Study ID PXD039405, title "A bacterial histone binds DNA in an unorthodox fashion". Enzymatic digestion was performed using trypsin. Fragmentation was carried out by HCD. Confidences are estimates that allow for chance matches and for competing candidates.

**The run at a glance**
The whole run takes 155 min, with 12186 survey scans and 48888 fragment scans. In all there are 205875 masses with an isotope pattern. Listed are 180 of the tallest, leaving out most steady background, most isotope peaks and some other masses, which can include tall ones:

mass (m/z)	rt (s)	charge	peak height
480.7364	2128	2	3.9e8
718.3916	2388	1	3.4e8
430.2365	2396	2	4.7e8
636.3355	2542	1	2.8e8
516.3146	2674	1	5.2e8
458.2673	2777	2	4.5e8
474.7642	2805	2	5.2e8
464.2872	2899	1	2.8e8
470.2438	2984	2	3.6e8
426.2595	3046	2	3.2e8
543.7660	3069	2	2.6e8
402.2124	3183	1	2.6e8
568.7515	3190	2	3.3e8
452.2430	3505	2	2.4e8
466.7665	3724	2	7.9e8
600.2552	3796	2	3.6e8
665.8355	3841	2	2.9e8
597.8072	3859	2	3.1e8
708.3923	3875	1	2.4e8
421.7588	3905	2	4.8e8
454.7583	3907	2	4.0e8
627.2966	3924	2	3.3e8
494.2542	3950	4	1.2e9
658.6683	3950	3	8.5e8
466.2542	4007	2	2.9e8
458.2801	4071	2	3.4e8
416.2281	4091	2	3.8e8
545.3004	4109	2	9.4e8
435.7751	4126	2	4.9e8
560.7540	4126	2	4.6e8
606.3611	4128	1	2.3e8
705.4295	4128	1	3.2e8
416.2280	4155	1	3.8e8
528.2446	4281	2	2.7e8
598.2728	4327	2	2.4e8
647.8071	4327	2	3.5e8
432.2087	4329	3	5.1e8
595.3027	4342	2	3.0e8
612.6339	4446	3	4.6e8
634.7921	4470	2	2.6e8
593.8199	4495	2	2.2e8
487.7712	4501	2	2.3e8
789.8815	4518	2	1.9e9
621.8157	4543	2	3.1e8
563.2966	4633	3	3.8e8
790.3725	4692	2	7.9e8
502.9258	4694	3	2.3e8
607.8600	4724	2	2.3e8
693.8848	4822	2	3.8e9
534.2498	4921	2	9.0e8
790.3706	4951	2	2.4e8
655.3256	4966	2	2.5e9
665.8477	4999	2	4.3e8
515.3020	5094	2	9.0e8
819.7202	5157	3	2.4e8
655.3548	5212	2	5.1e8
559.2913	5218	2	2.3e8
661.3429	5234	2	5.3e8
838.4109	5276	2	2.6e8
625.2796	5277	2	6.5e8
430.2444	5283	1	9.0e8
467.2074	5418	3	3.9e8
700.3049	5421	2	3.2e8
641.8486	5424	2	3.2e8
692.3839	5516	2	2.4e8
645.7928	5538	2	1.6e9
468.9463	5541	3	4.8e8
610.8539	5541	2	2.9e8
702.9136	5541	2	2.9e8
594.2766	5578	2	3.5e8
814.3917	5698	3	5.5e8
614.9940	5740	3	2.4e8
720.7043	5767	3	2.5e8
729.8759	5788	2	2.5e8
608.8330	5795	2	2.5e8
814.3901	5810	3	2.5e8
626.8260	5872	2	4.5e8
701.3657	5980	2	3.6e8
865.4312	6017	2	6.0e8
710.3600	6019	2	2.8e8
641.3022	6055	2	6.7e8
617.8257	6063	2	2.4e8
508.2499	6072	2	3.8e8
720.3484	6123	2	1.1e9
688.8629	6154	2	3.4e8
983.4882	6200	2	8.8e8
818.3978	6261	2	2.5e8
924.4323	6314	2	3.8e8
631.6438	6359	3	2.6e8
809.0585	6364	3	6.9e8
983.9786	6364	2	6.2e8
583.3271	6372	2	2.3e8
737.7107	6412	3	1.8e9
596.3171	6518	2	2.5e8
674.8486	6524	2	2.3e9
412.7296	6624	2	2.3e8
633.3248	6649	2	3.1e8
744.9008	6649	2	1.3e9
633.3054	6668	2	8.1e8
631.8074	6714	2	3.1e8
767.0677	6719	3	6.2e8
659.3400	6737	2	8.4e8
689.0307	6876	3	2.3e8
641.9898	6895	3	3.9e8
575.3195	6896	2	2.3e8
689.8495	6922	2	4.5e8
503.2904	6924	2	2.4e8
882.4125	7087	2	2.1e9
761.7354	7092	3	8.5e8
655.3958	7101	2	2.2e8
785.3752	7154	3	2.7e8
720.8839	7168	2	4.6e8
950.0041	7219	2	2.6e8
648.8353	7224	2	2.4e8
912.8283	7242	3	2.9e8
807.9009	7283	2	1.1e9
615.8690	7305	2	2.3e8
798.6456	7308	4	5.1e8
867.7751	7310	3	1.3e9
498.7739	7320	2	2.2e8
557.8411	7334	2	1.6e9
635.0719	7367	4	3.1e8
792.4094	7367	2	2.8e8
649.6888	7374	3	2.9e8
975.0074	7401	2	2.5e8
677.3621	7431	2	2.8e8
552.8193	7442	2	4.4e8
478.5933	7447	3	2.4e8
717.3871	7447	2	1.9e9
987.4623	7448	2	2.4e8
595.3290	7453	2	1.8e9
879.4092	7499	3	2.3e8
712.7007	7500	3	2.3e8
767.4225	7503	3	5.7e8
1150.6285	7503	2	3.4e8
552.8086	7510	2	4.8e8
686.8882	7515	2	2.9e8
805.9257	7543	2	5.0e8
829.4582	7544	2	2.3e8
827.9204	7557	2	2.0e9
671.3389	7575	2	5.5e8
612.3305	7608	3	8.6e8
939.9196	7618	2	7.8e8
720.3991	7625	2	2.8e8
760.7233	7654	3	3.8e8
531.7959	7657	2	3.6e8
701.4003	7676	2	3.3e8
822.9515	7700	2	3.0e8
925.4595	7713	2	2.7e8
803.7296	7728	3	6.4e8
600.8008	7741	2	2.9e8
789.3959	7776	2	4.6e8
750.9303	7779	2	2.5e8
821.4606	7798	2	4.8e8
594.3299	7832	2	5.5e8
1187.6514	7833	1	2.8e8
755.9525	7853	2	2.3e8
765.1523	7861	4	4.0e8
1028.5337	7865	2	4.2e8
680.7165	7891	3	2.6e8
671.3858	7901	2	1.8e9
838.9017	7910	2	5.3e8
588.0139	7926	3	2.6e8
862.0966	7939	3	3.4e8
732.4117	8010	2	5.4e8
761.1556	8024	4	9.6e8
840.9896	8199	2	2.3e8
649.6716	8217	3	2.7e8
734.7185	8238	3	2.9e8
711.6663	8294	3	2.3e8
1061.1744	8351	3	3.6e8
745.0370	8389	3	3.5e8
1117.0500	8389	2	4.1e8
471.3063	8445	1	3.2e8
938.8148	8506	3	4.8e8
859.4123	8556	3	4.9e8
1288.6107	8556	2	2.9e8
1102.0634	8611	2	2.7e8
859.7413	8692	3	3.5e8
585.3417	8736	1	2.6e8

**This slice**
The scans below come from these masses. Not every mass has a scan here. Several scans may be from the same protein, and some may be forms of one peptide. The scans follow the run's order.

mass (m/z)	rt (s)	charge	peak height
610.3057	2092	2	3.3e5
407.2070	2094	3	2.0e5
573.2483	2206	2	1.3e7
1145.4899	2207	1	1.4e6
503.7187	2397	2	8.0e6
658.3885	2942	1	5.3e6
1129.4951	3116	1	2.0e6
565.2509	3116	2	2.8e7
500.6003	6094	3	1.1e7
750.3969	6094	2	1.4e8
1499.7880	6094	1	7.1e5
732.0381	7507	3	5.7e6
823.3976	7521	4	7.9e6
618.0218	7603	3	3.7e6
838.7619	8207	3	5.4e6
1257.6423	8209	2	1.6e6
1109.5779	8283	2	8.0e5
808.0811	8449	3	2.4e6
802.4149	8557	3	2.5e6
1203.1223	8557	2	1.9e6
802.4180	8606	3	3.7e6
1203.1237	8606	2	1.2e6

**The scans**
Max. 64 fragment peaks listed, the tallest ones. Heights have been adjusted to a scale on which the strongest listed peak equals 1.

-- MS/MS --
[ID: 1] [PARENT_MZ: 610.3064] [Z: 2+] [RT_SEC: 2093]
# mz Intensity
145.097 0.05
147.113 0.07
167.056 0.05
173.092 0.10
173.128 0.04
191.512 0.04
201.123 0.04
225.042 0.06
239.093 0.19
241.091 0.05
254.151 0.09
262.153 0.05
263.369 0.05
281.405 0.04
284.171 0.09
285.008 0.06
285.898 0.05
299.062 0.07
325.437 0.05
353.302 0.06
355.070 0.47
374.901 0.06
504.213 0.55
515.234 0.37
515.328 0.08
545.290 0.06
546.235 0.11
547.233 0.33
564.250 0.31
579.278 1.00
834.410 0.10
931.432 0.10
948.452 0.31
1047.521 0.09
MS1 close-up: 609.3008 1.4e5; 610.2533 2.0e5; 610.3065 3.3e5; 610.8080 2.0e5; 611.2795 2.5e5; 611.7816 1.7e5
Fragment matches: y1 (147.113), y2 (284.171), y7 (834.410), y8 (948.452), y9 (1047.521), b2 (173.092), y8-NH3 (931.432), b3-H2O (254.151), a2 (145.097)
Candidates, best first:
1) ATVNSQAYTHK, 0.99

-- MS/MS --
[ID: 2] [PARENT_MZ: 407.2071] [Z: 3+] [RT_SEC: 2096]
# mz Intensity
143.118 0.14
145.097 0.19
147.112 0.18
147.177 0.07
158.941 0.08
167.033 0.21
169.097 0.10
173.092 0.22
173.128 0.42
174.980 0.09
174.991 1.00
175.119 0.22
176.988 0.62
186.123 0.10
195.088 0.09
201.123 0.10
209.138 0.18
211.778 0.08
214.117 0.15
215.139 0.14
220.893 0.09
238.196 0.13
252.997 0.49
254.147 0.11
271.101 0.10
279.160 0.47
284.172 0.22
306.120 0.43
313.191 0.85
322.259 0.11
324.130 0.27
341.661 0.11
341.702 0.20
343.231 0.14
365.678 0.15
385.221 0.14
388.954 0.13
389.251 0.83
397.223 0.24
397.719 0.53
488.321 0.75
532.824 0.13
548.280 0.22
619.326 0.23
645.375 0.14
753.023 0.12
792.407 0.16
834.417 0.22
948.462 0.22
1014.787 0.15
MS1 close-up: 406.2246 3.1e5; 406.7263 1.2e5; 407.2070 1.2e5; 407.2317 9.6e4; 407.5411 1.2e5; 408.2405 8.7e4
Same neutral mass as scan 1, at another charge and at about the same time. The peaks in common include scan 1's b2, y1, y2, y7 and y8.
Fragment matches: y1 (147.112), y2 (284.172), y3 (385.221), y4 (548.280), y5 (619.326), y7 (834.417), y8 (948.462), b2 (173.092), y6-NH3++ (365.678), b3-H2O (254.147), a2 (145.097)
Candidates, best first:
1) ATVNSQAYTHK, 0.99

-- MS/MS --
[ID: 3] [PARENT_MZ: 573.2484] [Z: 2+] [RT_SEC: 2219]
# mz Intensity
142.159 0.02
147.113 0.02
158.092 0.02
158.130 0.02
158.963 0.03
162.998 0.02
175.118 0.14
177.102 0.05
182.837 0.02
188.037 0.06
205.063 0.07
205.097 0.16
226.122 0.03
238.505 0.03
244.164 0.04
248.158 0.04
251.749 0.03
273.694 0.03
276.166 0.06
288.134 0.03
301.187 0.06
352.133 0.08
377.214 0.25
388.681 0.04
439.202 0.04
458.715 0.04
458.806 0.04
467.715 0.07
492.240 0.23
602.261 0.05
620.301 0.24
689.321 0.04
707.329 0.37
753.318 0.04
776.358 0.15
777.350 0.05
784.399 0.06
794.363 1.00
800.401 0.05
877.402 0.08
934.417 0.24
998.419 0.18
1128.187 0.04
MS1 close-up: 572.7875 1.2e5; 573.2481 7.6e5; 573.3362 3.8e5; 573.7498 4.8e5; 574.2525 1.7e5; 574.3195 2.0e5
Fragment matches: y1 (175.118), y2 (276.166), y3 (377.214), y4 (492.240), y5 (620.301), y6 (707.329), y7 (794.363), y9 (998.419), b2 (205.097), b3 (352.133), y1-NH3 (158.092), y6-H2O (689.321), y7-H2O (776.358), y7-H2O++ (388.681), y8-CH4SO (877.402), y9-CH4SO (934.417), b3-CH4SO (288.134), a2 (177.102), GM(ox) internal (205.063)
Candidates, best first:
1) FGM(ox)SSQDTTR, 0.99

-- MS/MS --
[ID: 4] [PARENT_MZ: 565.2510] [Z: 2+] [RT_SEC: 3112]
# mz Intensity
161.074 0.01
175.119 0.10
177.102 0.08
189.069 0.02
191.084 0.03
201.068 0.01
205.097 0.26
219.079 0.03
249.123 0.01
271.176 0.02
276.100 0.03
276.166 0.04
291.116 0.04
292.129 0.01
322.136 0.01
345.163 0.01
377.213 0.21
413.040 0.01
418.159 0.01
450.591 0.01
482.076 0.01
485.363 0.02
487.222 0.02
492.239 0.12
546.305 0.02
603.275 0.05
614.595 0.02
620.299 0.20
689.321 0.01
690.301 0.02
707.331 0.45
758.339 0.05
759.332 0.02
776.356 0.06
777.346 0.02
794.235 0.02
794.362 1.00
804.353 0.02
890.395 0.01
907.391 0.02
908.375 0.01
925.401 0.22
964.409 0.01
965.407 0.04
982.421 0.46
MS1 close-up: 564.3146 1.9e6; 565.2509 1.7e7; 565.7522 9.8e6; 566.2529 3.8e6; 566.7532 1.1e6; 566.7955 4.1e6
Compared with scan 3, this peptide measures about 15.99 Da lighter. Shared peaks include that scan's b2, y1, y2, y3, y4, y5, y6 and y7. Shifted by that mass: that scan's y9 to 982.421.
Fragment matches: y1 (175.119), y2 (276.166), y3 (377.213), y4 (492.239), y5 (620.299), y6 (707.331), y7 (794.362), y8 (925.401), y9 (982.421), b2 (205.097), y5-NH3 (603.275), y6-H2O (689.321), y6-NH3 (690.301), y6-H2O++ (345.163), y7-H2O (776.356), y8-H2O (907.391), y8-NH3 (908.375), y9-H2O (964.409), a2 (177.102), GM-CO internal (161.074), GM internal (189.069), MS-CO internal (191.084), MS-H2O internal (201.068), MS internal (219.079), GMS internal (276.100), SSQD internal (418.159)
Candidates, best first:
1) FGMSSQDTTR, 0.99

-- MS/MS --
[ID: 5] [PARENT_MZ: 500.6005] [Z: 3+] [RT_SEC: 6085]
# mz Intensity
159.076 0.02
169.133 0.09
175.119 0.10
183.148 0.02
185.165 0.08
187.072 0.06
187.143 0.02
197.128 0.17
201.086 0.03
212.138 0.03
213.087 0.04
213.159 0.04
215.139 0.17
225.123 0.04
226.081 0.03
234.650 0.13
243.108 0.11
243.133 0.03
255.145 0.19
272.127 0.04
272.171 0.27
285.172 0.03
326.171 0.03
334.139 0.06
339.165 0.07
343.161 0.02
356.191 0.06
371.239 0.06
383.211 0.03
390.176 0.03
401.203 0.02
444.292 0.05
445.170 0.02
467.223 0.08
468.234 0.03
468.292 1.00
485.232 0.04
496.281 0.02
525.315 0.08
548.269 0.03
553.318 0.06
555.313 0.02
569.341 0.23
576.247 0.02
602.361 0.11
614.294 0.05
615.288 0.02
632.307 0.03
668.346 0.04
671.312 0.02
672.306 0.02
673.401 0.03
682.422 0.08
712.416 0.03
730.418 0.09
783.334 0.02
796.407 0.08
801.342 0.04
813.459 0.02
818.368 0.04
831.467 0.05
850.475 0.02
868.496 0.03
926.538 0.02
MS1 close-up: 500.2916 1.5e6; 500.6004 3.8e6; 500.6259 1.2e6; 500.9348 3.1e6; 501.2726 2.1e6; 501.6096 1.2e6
Fragment matches: y1 (175.119), y2 (272.171), y3 (371.239), y4 (468.292), y4++ (234.650), y5 (569.341), y5++ (285.172), y6 (682.422), y8 (868.496), b2 (243.133), b4 (485.232), b5 (632.307), b7 (818.368), y2-NH3 (255.145), y8-H2O (850.475), b2-H2O (225.123), b3-H2O (339.165), b4-H2O (467.223), b5-H2O (614.294), b6-H2O (671.312), b6-NH3 (672.306), b7-NH3 (801.342), a2 (215.139), GE-CO internal (159.076), PV-CO internal (169.133), GE internal (187.072), PV internal (197.128), NQ internal (243.108), FGE internal (334.139), INQ internal (356.191), NQF internal (390.176), GEIT internal (401.203)
Candidates, best first:
1) EINQFGEITPVPR, 0.99
Looks chimeric with: LVAEAALTGAGTGVIR/3 at m/z 500.29, with b2 (213.159), y4 (444.292), b6 (555.313), y6 (602.361), y7 (673.401), y8 (730.418), y9 (831.467)

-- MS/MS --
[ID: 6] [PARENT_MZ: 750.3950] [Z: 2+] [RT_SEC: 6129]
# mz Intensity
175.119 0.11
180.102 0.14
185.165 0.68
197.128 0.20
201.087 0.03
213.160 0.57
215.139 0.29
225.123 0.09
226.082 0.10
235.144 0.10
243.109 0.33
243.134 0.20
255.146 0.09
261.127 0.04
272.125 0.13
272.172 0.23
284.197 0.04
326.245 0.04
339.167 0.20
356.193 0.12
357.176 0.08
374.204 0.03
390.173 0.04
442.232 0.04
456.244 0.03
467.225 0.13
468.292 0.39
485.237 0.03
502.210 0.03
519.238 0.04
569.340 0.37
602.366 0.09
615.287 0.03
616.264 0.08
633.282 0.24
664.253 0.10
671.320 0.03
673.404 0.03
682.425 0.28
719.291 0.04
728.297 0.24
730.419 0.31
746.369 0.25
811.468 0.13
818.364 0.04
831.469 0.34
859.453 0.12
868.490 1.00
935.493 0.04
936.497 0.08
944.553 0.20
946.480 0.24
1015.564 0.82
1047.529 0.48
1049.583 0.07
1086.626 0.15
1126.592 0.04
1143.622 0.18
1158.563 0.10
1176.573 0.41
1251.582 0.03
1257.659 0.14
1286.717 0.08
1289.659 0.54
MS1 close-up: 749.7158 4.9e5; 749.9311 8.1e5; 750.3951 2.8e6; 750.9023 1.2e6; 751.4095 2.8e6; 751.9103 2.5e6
The same neutral mass as scan 5, in a different charge state. Recurring here: that scan's b4, b7, y1, y2, y4, y5, y6 and y8.
Fragment matches: y1 (175.119), y2 (272.172), y4 (468.292), y5 (569.340), y6 (682.425), y7 (811.468), y8 (868.490), y9 (1015.564), y10 (1143.622), y11 (1257.659), b2 (243.134), b3 (357.176), b4 (485.237), b7 (818.364), y2-NH3 (255.146), y10-NH3 (1126.592), b2-H2O (225.123), b3-H2O (339.167), b4-H2O (467.225), b5-NH3 (615.287), b6-H2O (671.320), a2 (215.139), PV internal (197.128), NQ internal (243.109), INQ internal (356.193)
Candidates, best first:
1) EINQFGEITPVPR, 0.99

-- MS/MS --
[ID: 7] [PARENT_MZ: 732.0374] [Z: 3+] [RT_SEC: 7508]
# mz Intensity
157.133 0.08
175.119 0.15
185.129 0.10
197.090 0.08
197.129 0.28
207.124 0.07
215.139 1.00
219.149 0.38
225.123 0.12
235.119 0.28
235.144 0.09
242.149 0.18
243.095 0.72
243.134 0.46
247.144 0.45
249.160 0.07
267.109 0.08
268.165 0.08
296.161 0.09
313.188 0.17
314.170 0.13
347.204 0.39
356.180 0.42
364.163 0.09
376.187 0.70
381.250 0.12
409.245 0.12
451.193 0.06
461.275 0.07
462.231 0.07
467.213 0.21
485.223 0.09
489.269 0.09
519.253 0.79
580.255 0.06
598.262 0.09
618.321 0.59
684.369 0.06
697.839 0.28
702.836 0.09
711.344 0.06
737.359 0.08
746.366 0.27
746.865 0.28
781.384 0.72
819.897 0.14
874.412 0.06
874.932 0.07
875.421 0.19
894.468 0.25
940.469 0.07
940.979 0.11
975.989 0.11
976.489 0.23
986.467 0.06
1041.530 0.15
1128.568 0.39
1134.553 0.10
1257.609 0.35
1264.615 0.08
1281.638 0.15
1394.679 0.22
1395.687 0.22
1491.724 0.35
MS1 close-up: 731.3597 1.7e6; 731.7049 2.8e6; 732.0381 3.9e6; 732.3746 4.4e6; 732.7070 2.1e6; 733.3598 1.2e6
Fragment matches: y1 (175.119), y3 (347.204), y4 (462.231), y5 (519.253), y6 (618.321), y7 (781.384), y8 (894.468), y9 (1041.530), y10 (1128.568), y11 (1257.609), y12 (1394.679), y12++ (697.839), y13 (1491.724), y13++ (746.366), y14++ (819.897), y16++ (940.469), y17++ (975.989), b2 (243.134), b3 (314.170), y13-H2O++ (737.359), y15-NH3++ (875.421), b2-H2O (225.123), b3-H2O (296.161), b4-H2O (409.245), b6-H2O (684.369), b10-H2O (1134.553), b11-H2O (1281.638), b12-NH3 (1395.687), a2 (215.139), LA-CO internal (157.133), LA internal (185.129), PH-CO internal (207.124), PH internal (235.119), LQ internal (242.149), HE internal (267.109), ALQ internal (313.188), PHE internal (364.163), PHES internal (451.193), PHESF internal (598.262), PHESFL internal (711.344), y13++ isotope (746.865), y17++ isotope (976.489)
Candidates, best first:
1) ELALQFPHESFLYVGDTAR with an M+1 precursor, 0.99

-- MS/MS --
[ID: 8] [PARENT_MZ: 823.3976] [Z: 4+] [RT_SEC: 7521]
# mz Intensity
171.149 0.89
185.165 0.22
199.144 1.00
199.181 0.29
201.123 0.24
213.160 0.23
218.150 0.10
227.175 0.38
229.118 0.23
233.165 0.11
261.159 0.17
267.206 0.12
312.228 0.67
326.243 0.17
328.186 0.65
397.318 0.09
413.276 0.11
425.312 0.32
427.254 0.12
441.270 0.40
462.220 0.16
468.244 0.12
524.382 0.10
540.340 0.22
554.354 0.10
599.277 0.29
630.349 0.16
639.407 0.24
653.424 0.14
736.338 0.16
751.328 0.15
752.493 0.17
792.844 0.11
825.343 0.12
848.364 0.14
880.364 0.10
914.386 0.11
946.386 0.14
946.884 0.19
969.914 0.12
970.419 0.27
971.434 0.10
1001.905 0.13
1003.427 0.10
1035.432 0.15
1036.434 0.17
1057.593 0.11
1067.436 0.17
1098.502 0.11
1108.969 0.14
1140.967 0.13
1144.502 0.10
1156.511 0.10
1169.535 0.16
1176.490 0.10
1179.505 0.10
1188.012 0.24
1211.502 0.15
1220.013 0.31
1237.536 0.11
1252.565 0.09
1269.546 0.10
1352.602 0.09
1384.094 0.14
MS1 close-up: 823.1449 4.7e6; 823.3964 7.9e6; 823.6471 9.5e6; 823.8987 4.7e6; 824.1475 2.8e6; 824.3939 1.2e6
Fragment matches: y2 (218.150), b2 (199.144), b3 (312.228), b4 (425.312), b5 (524.382), b6 (639.407), b7 (752.493), y2-NH3 (201.123), a2 (171.149), a4 (397.318), VIL internal (326.243), LVD internal (328.186), VDIV internal (427.254), ILVD internal (441.270)
Candidates, best first:
1) VVILVDIVSAFN(deam)QDQM(ox)GQMAQFSHHEEAK with an M+2 precursor, 0.35
2) VVILVDIVSAFNQDQM(ox)GQMAQ(deam)FSHHEEAK with an M+2 precursor, 0.10
3) VVILVDIVSAFNQDQ(deam)M(ox)GQMAQFSHHEEAK with an M+2 precursor, 0.10
4) VVILVDIVSAFNQDQM(ox)GQ(deam)MAQFSHHEEAK with an M+2 precursor, 0.10

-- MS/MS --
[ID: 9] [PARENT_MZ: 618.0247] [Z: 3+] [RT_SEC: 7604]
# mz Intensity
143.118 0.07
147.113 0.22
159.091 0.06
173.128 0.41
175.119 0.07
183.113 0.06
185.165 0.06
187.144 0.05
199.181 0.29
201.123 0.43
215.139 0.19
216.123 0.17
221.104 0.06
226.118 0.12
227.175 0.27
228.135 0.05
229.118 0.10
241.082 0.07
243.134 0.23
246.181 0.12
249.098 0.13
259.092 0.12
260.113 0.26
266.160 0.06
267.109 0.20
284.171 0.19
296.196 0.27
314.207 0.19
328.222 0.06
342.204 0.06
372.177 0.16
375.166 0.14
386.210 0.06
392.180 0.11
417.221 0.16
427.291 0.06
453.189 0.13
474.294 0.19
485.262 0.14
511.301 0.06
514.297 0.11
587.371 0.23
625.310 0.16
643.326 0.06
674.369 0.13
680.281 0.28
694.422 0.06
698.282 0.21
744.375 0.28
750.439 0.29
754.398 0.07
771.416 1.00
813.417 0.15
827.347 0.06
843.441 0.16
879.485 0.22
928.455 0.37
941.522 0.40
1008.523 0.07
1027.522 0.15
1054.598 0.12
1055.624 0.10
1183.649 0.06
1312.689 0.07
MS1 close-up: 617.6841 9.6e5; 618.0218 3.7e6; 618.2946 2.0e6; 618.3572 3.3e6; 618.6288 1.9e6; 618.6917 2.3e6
Fragment matches: y1 (147.113), y2 (284.171), y4 (511.301), y5 (674.369), y6 (771.416), y6++ (386.210), y8 (941.522), y9 (1054.598), y10 (1183.649), y11 (1312.689), b2 (201.123), b3 (314.207), b4 (427.291), y2-H2O (266.160), b2-H2O (183.113), b3-H2O (296.196), a2 (173.128), TII internal (328.222), LEE internal (372.177), PYN internal (375.166), ILEE internal (485.262), PYNLH internal (625.310)
Candidates, best first:
1) VTIILEELGLPYNLHK, 0.99
Looks chimeric with: EHWSGTFEEYLDLVK/3 at m/z 618.30, with y2 (246.181), b2 (267.109), b3 (453.189), y4 (474.294), y6 (750.439), y7 (879.485), y8 (1008.523)

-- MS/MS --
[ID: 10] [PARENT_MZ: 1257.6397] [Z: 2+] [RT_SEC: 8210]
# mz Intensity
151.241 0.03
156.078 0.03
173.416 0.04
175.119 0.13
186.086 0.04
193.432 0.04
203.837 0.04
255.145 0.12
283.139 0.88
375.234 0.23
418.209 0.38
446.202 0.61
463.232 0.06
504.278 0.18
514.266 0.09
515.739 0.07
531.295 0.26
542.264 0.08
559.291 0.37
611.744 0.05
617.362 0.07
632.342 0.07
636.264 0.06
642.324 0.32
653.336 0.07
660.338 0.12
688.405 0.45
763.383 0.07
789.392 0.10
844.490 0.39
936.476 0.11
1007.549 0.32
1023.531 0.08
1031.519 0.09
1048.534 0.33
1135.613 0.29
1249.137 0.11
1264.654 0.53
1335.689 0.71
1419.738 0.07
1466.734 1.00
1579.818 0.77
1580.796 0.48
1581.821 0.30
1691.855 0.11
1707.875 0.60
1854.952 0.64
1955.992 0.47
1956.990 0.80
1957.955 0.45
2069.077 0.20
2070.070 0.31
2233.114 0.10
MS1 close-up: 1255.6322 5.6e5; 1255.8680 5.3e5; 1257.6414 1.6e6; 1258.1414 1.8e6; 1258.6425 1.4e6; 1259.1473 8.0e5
Fragment matches: y1 (175.119), y3 (375.234), y4 (504.278), y5 (617.362), y6 (688.405), y8 (844.490), y9 (1007.549), y10 (1135.613), y11 (1264.654), y12 (1335.689), y13 (1466.734), y14 (1579.818), y15 (1707.875), y16 (1854.952), y17 (1955.992), y18 (2069.077), b3 (283.139), b4 (446.202), b5 (559.291), b6 (660.338), b5-NH3 (542.264), b6-H2O (642.324), b7-H2O (789.392), b9-NH3 (1031.519), a3 (255.145), a4 (418.209), a5 (531.295), a6 (632.342), precursor-NH3++ (1249.137), GQ internal (186.086), y17 isotope (1956.990), y18 isotope (2070.070)
Candidates, best first:
1) PGQYLTFQLMAEQYGVAIETVR, 0.99

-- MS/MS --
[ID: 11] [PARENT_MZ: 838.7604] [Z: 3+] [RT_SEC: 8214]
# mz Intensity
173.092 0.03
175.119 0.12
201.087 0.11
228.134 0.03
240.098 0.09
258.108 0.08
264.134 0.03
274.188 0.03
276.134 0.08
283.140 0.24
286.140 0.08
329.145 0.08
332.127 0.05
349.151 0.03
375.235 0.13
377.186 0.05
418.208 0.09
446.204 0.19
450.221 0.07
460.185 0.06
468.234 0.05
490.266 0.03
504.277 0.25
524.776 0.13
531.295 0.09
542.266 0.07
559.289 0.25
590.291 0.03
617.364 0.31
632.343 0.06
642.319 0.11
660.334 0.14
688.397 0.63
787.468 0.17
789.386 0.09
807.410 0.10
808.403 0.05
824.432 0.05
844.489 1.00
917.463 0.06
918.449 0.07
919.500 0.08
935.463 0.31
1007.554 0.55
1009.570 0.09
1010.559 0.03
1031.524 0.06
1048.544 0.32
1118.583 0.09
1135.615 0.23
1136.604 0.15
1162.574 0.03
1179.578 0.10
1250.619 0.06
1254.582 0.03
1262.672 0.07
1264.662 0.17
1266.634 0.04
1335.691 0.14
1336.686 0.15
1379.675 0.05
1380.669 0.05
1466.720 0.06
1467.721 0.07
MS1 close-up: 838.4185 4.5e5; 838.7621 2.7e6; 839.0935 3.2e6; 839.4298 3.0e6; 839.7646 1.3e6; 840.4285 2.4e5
The same neutral mass as scan 10, at another charge and at about the same time. Shared peaks include scan 10's y5, y6, y8, y9, y10, y11, y12 and y13.
Fragment matches: y1 (175.119), y2 (274.188), y3 (375.235), y4 (504.277), y5 (617.364), y6 (688.397), y7 (787.468), y8 (844.489), y9 (1007.554), y10 (1135.615), y11 (1264.662), y12 (1335.691), y13 (1466.720), b3 (283.140), b4 (446.204), b5 (559.289), b6 (660.334), b7 (807.410), b8 (935.463), b9 (1048.544), b10 (1179.578), b11 (1250.619), b12 (1379.675), y10-NH3 (1118.583), b5-NH3 (542.266), b6-H2O (642.319), b7-H2O (789.386), b8-H2O (917.463), b8-NH3 (918.449), b9-NH3 (1031.524), b10-NH3 (1162.574), a4 (418.208), a5 (531.295), a6 (632.343), AE-CO internal (173.092), AE internal (201.087), GVA internal (228.134), EQ-H2O internal (240.098), EQ internal (258.108), FQ internal (276.134), AEQ internal (329.145), MAE internal (332.127), GQY internal (349.151), MAEQ internal (460.185), LTFQ internal (490.266), y12 isotope (1336.686), b12 isotope (1380.669), y13 isotope (1467.721)
Candidates, best first:
1) PGQYLTFQLMAEQYGVAIETVR, 0.99

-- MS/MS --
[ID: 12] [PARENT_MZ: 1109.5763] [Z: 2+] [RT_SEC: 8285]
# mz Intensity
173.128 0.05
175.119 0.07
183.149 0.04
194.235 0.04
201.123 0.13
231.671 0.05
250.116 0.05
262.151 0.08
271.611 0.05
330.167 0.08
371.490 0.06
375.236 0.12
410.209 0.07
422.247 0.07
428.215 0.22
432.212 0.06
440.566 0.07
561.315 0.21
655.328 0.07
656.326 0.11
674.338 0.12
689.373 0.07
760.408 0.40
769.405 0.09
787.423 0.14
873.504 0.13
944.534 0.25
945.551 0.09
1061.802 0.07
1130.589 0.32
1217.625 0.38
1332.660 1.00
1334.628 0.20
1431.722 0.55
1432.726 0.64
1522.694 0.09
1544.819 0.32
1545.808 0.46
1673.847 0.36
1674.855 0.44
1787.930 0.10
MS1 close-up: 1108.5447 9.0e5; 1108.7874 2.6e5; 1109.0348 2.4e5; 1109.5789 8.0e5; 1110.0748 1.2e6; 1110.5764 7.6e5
Fragment matches: y1 (175.119), y2 (262.151), y3 (375.236), y4 (561.315), y5 (689.373), y6 (760.408), y7 (873.504), y8 (944.534), y10 (1130.589), y11 (1217.625), y12 (1332.660), y13 (1431.722), y14 (1544.819), y15 (1673.847), b2 (201.123), b5 (432.212), b7 (674.338), b8 (787.423), b7-H2O (656.326), b8-H2O (769.405), a2 (173.128), SIE internal (330.167), y13 isotope (1432.726), y15 isotope (1674.855)
Candidates, best first:
1) VTGSSIELVDSGEAIAQWLSR, 0.99

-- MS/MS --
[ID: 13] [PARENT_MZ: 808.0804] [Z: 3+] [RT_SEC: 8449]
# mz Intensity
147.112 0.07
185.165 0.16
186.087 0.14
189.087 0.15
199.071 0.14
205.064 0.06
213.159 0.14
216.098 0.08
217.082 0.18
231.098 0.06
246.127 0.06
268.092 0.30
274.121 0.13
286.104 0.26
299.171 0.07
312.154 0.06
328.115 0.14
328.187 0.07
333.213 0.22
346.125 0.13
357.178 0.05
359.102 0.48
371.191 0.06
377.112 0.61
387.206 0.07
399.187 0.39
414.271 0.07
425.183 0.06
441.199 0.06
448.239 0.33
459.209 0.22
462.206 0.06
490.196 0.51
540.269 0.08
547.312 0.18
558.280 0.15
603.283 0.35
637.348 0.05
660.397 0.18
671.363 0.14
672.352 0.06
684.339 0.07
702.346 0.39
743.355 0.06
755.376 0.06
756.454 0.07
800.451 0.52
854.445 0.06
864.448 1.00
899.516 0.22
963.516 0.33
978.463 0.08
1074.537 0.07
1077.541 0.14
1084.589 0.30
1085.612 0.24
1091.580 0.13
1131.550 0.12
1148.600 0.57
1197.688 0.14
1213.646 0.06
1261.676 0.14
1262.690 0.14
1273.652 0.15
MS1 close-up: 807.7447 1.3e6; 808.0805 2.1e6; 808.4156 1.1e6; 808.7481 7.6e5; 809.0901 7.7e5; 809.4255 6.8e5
Fragment matches: y1 (147.112), y3 (333.213), y4 (448.239), y5 (547.312), y6 (660.397), y8 (864.448), y9 (963.516), y10 (1091.580), y11 (1148.600), y12 (1261.676), b2 (217.082), b3 (377.112), b4 (490.196), b5 (603.283), b6 (702.346), y8-CH4SO (800.451), y9-CH4SO (899.516), y10-NH3 (1074.537), y12-CH4SO (1197.688), b2-H2O (199.071), b3-H2O (359.102), b6-H2O (684.339), a2 (189.087), IV-CO internal (185.165), GQ internal (186.087), GM(ox) internal (205.064), IV internal (213.159), TE internal (231.098), C(cam)I-CO internal (246.127), C(cam)I internal (274.121), IGQ internal (299.171), DTE-H2O internal (328.115), VID internal (328.187), DTE internal (346.125), C(cam)II internal (387.206), IDTE internal (459.209), y12 isotope (1262.690)
Candidates, best first:
1) DTC(cam)IIVIDTEIGQVGM(ox)IVDSVK with an M+1 precursor, 0.99

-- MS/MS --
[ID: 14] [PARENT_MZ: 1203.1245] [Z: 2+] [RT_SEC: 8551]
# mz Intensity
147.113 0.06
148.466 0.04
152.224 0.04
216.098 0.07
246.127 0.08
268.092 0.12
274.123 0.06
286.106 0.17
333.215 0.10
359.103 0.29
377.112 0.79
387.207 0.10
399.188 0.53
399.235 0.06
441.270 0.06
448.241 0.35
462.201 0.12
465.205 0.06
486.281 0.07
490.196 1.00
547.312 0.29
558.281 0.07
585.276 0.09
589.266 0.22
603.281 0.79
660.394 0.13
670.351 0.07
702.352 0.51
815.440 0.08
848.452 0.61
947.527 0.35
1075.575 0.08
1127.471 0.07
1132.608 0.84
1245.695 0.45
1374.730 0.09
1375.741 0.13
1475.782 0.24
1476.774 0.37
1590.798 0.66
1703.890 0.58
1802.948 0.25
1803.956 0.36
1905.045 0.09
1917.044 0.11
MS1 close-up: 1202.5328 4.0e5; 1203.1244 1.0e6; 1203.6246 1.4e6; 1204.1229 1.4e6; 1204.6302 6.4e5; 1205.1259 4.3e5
Fragment matches: y1 (147.113), y3 (333.215), y4 (448.241), y5 (547.312), y6 (660.394), y8 (848.452), y9 (947.527), y10 (1075.575), y11 (1132.608), y12 (1245.695), y13 (1374.730), y14 (1475.782), y15 (1590.798), y16 (1703.890), y17 (1802.948), b3 (377.112), b4 (490.196), b5 (603.281), b6 (702.352), b7 (815.440), b3-H2O (359.103), b5-H2O (585.276), a4 (462.201), C(cam)I-CO internal (246.127), C(cam)I internal (274.123), C(cam)II internal (387.207), IVID internal (441.270), y13 isotope (1375.741), y14 isotope (1476.774), y17 isotope (1803.956)
Candidates, best first:
1) DTC(cam)IIVIDTEIGQVGMIVDSVK, 0.99

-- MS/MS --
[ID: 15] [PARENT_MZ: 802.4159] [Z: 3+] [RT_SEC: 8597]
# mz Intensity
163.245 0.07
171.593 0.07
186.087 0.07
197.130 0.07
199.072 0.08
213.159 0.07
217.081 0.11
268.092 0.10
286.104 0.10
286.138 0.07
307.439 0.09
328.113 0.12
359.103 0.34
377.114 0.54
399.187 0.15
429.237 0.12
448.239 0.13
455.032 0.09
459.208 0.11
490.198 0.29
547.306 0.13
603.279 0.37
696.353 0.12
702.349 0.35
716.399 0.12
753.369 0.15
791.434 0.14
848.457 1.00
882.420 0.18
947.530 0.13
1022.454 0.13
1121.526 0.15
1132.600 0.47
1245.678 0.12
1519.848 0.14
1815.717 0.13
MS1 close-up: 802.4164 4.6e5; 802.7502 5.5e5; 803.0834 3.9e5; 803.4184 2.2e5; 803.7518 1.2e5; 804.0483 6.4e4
The same neutral mass as scan 14, at another charge. The peaks in common include scan 14's b5, b6, y4, y5, y8, y9, y11 and y12.
Fragment matches: y4 (448.239), y5 (547.306), y7 (791.434), y8 (848.457), y9 (947.530), y11 (1132.600), y12 (1245.678), b2 (217.081), b3 (377.114), b4 (490.198), b5 (603.279), b6 (702.349), b2-H2O (199.072), b3-H2O (359.103), GQ internal (186.087), IV internal (213.159), VIDT internal (429.237), IDTE internal (459.208)
Candidates, best first:
1) DTC(cam)IIVIDTEIGQVGMIVDSVK, 0.99

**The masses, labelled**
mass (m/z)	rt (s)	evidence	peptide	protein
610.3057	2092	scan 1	ATVNSQAYTHK	murI
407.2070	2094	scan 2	ATVNSQAYTHK	murI
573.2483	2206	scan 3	FGM(ox)SSQDTTR	cheW
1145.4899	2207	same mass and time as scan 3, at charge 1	FGM(ox)SSQDTTR	cheW
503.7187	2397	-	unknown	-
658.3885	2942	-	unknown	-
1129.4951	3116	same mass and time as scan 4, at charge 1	FGMSSQDTTR	cheW
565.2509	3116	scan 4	FGMSSQDTTR	cheW
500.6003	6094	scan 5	EINQFGEITPVPR	cheW
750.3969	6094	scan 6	EINQFGEITPVPR	cheW
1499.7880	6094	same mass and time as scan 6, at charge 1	EINQFGEITPVPR	cheW
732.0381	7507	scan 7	ELALQFPHESFLYVGDTAR with an M+1 precursor	murI
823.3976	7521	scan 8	VVILVDIVSAFN(deam)QDQM(ox)GQMAQFSHHEEAK with an M+2 precursor (only a guess)	a variant or close relative of cheW, if the peptide is right
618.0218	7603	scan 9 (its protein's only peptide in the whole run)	VTIILEELGLPYNLHK	Glutathione S-transferase family protein (Q6MLE5) (rests on one peptide)
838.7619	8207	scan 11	PGQYLTFQLMAEQYGVAIETVR	cheW
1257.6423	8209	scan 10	PGQYLTFQLMAEQYGVAIETVR	cheW
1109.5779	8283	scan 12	VTGSSIELVDSGEAIAQWLSR	murI
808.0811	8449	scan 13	DTC(cam)IIVIDTEIGQVGM(ox)IVDSVK with an M+1 precursor	cheW
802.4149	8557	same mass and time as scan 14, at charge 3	DTC(cam)IIVIDTEIGQVGMIVDSVK	cheW
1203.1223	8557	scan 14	DTC(cam)IIVIDTEIGQVGMIVDSVK	cheW
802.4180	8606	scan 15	DTC(cam)IIVIDTEIGQVGMIVDSVK	cheW
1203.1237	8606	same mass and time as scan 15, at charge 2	DTC(cam)IIVIDTEIGQVGMIVDSVK	cheW

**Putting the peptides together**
- Scans 1, 2, 7 and 12: 3 peptides of Glutamate racemase (murI, Q6MM65). These scans cover residues 24-42, 120-130 and 198-218 of its 268 residues.
- Scans 3, 4, 5, 6, 10, 11, 13, 14 and 15: 4 peptides of Purine-binding chemotaxis protein CheW (cheW, Q6MHR9). These scans cover residues 10-44 and 69-100 of its 165 residues. Scan 8 may belong here too.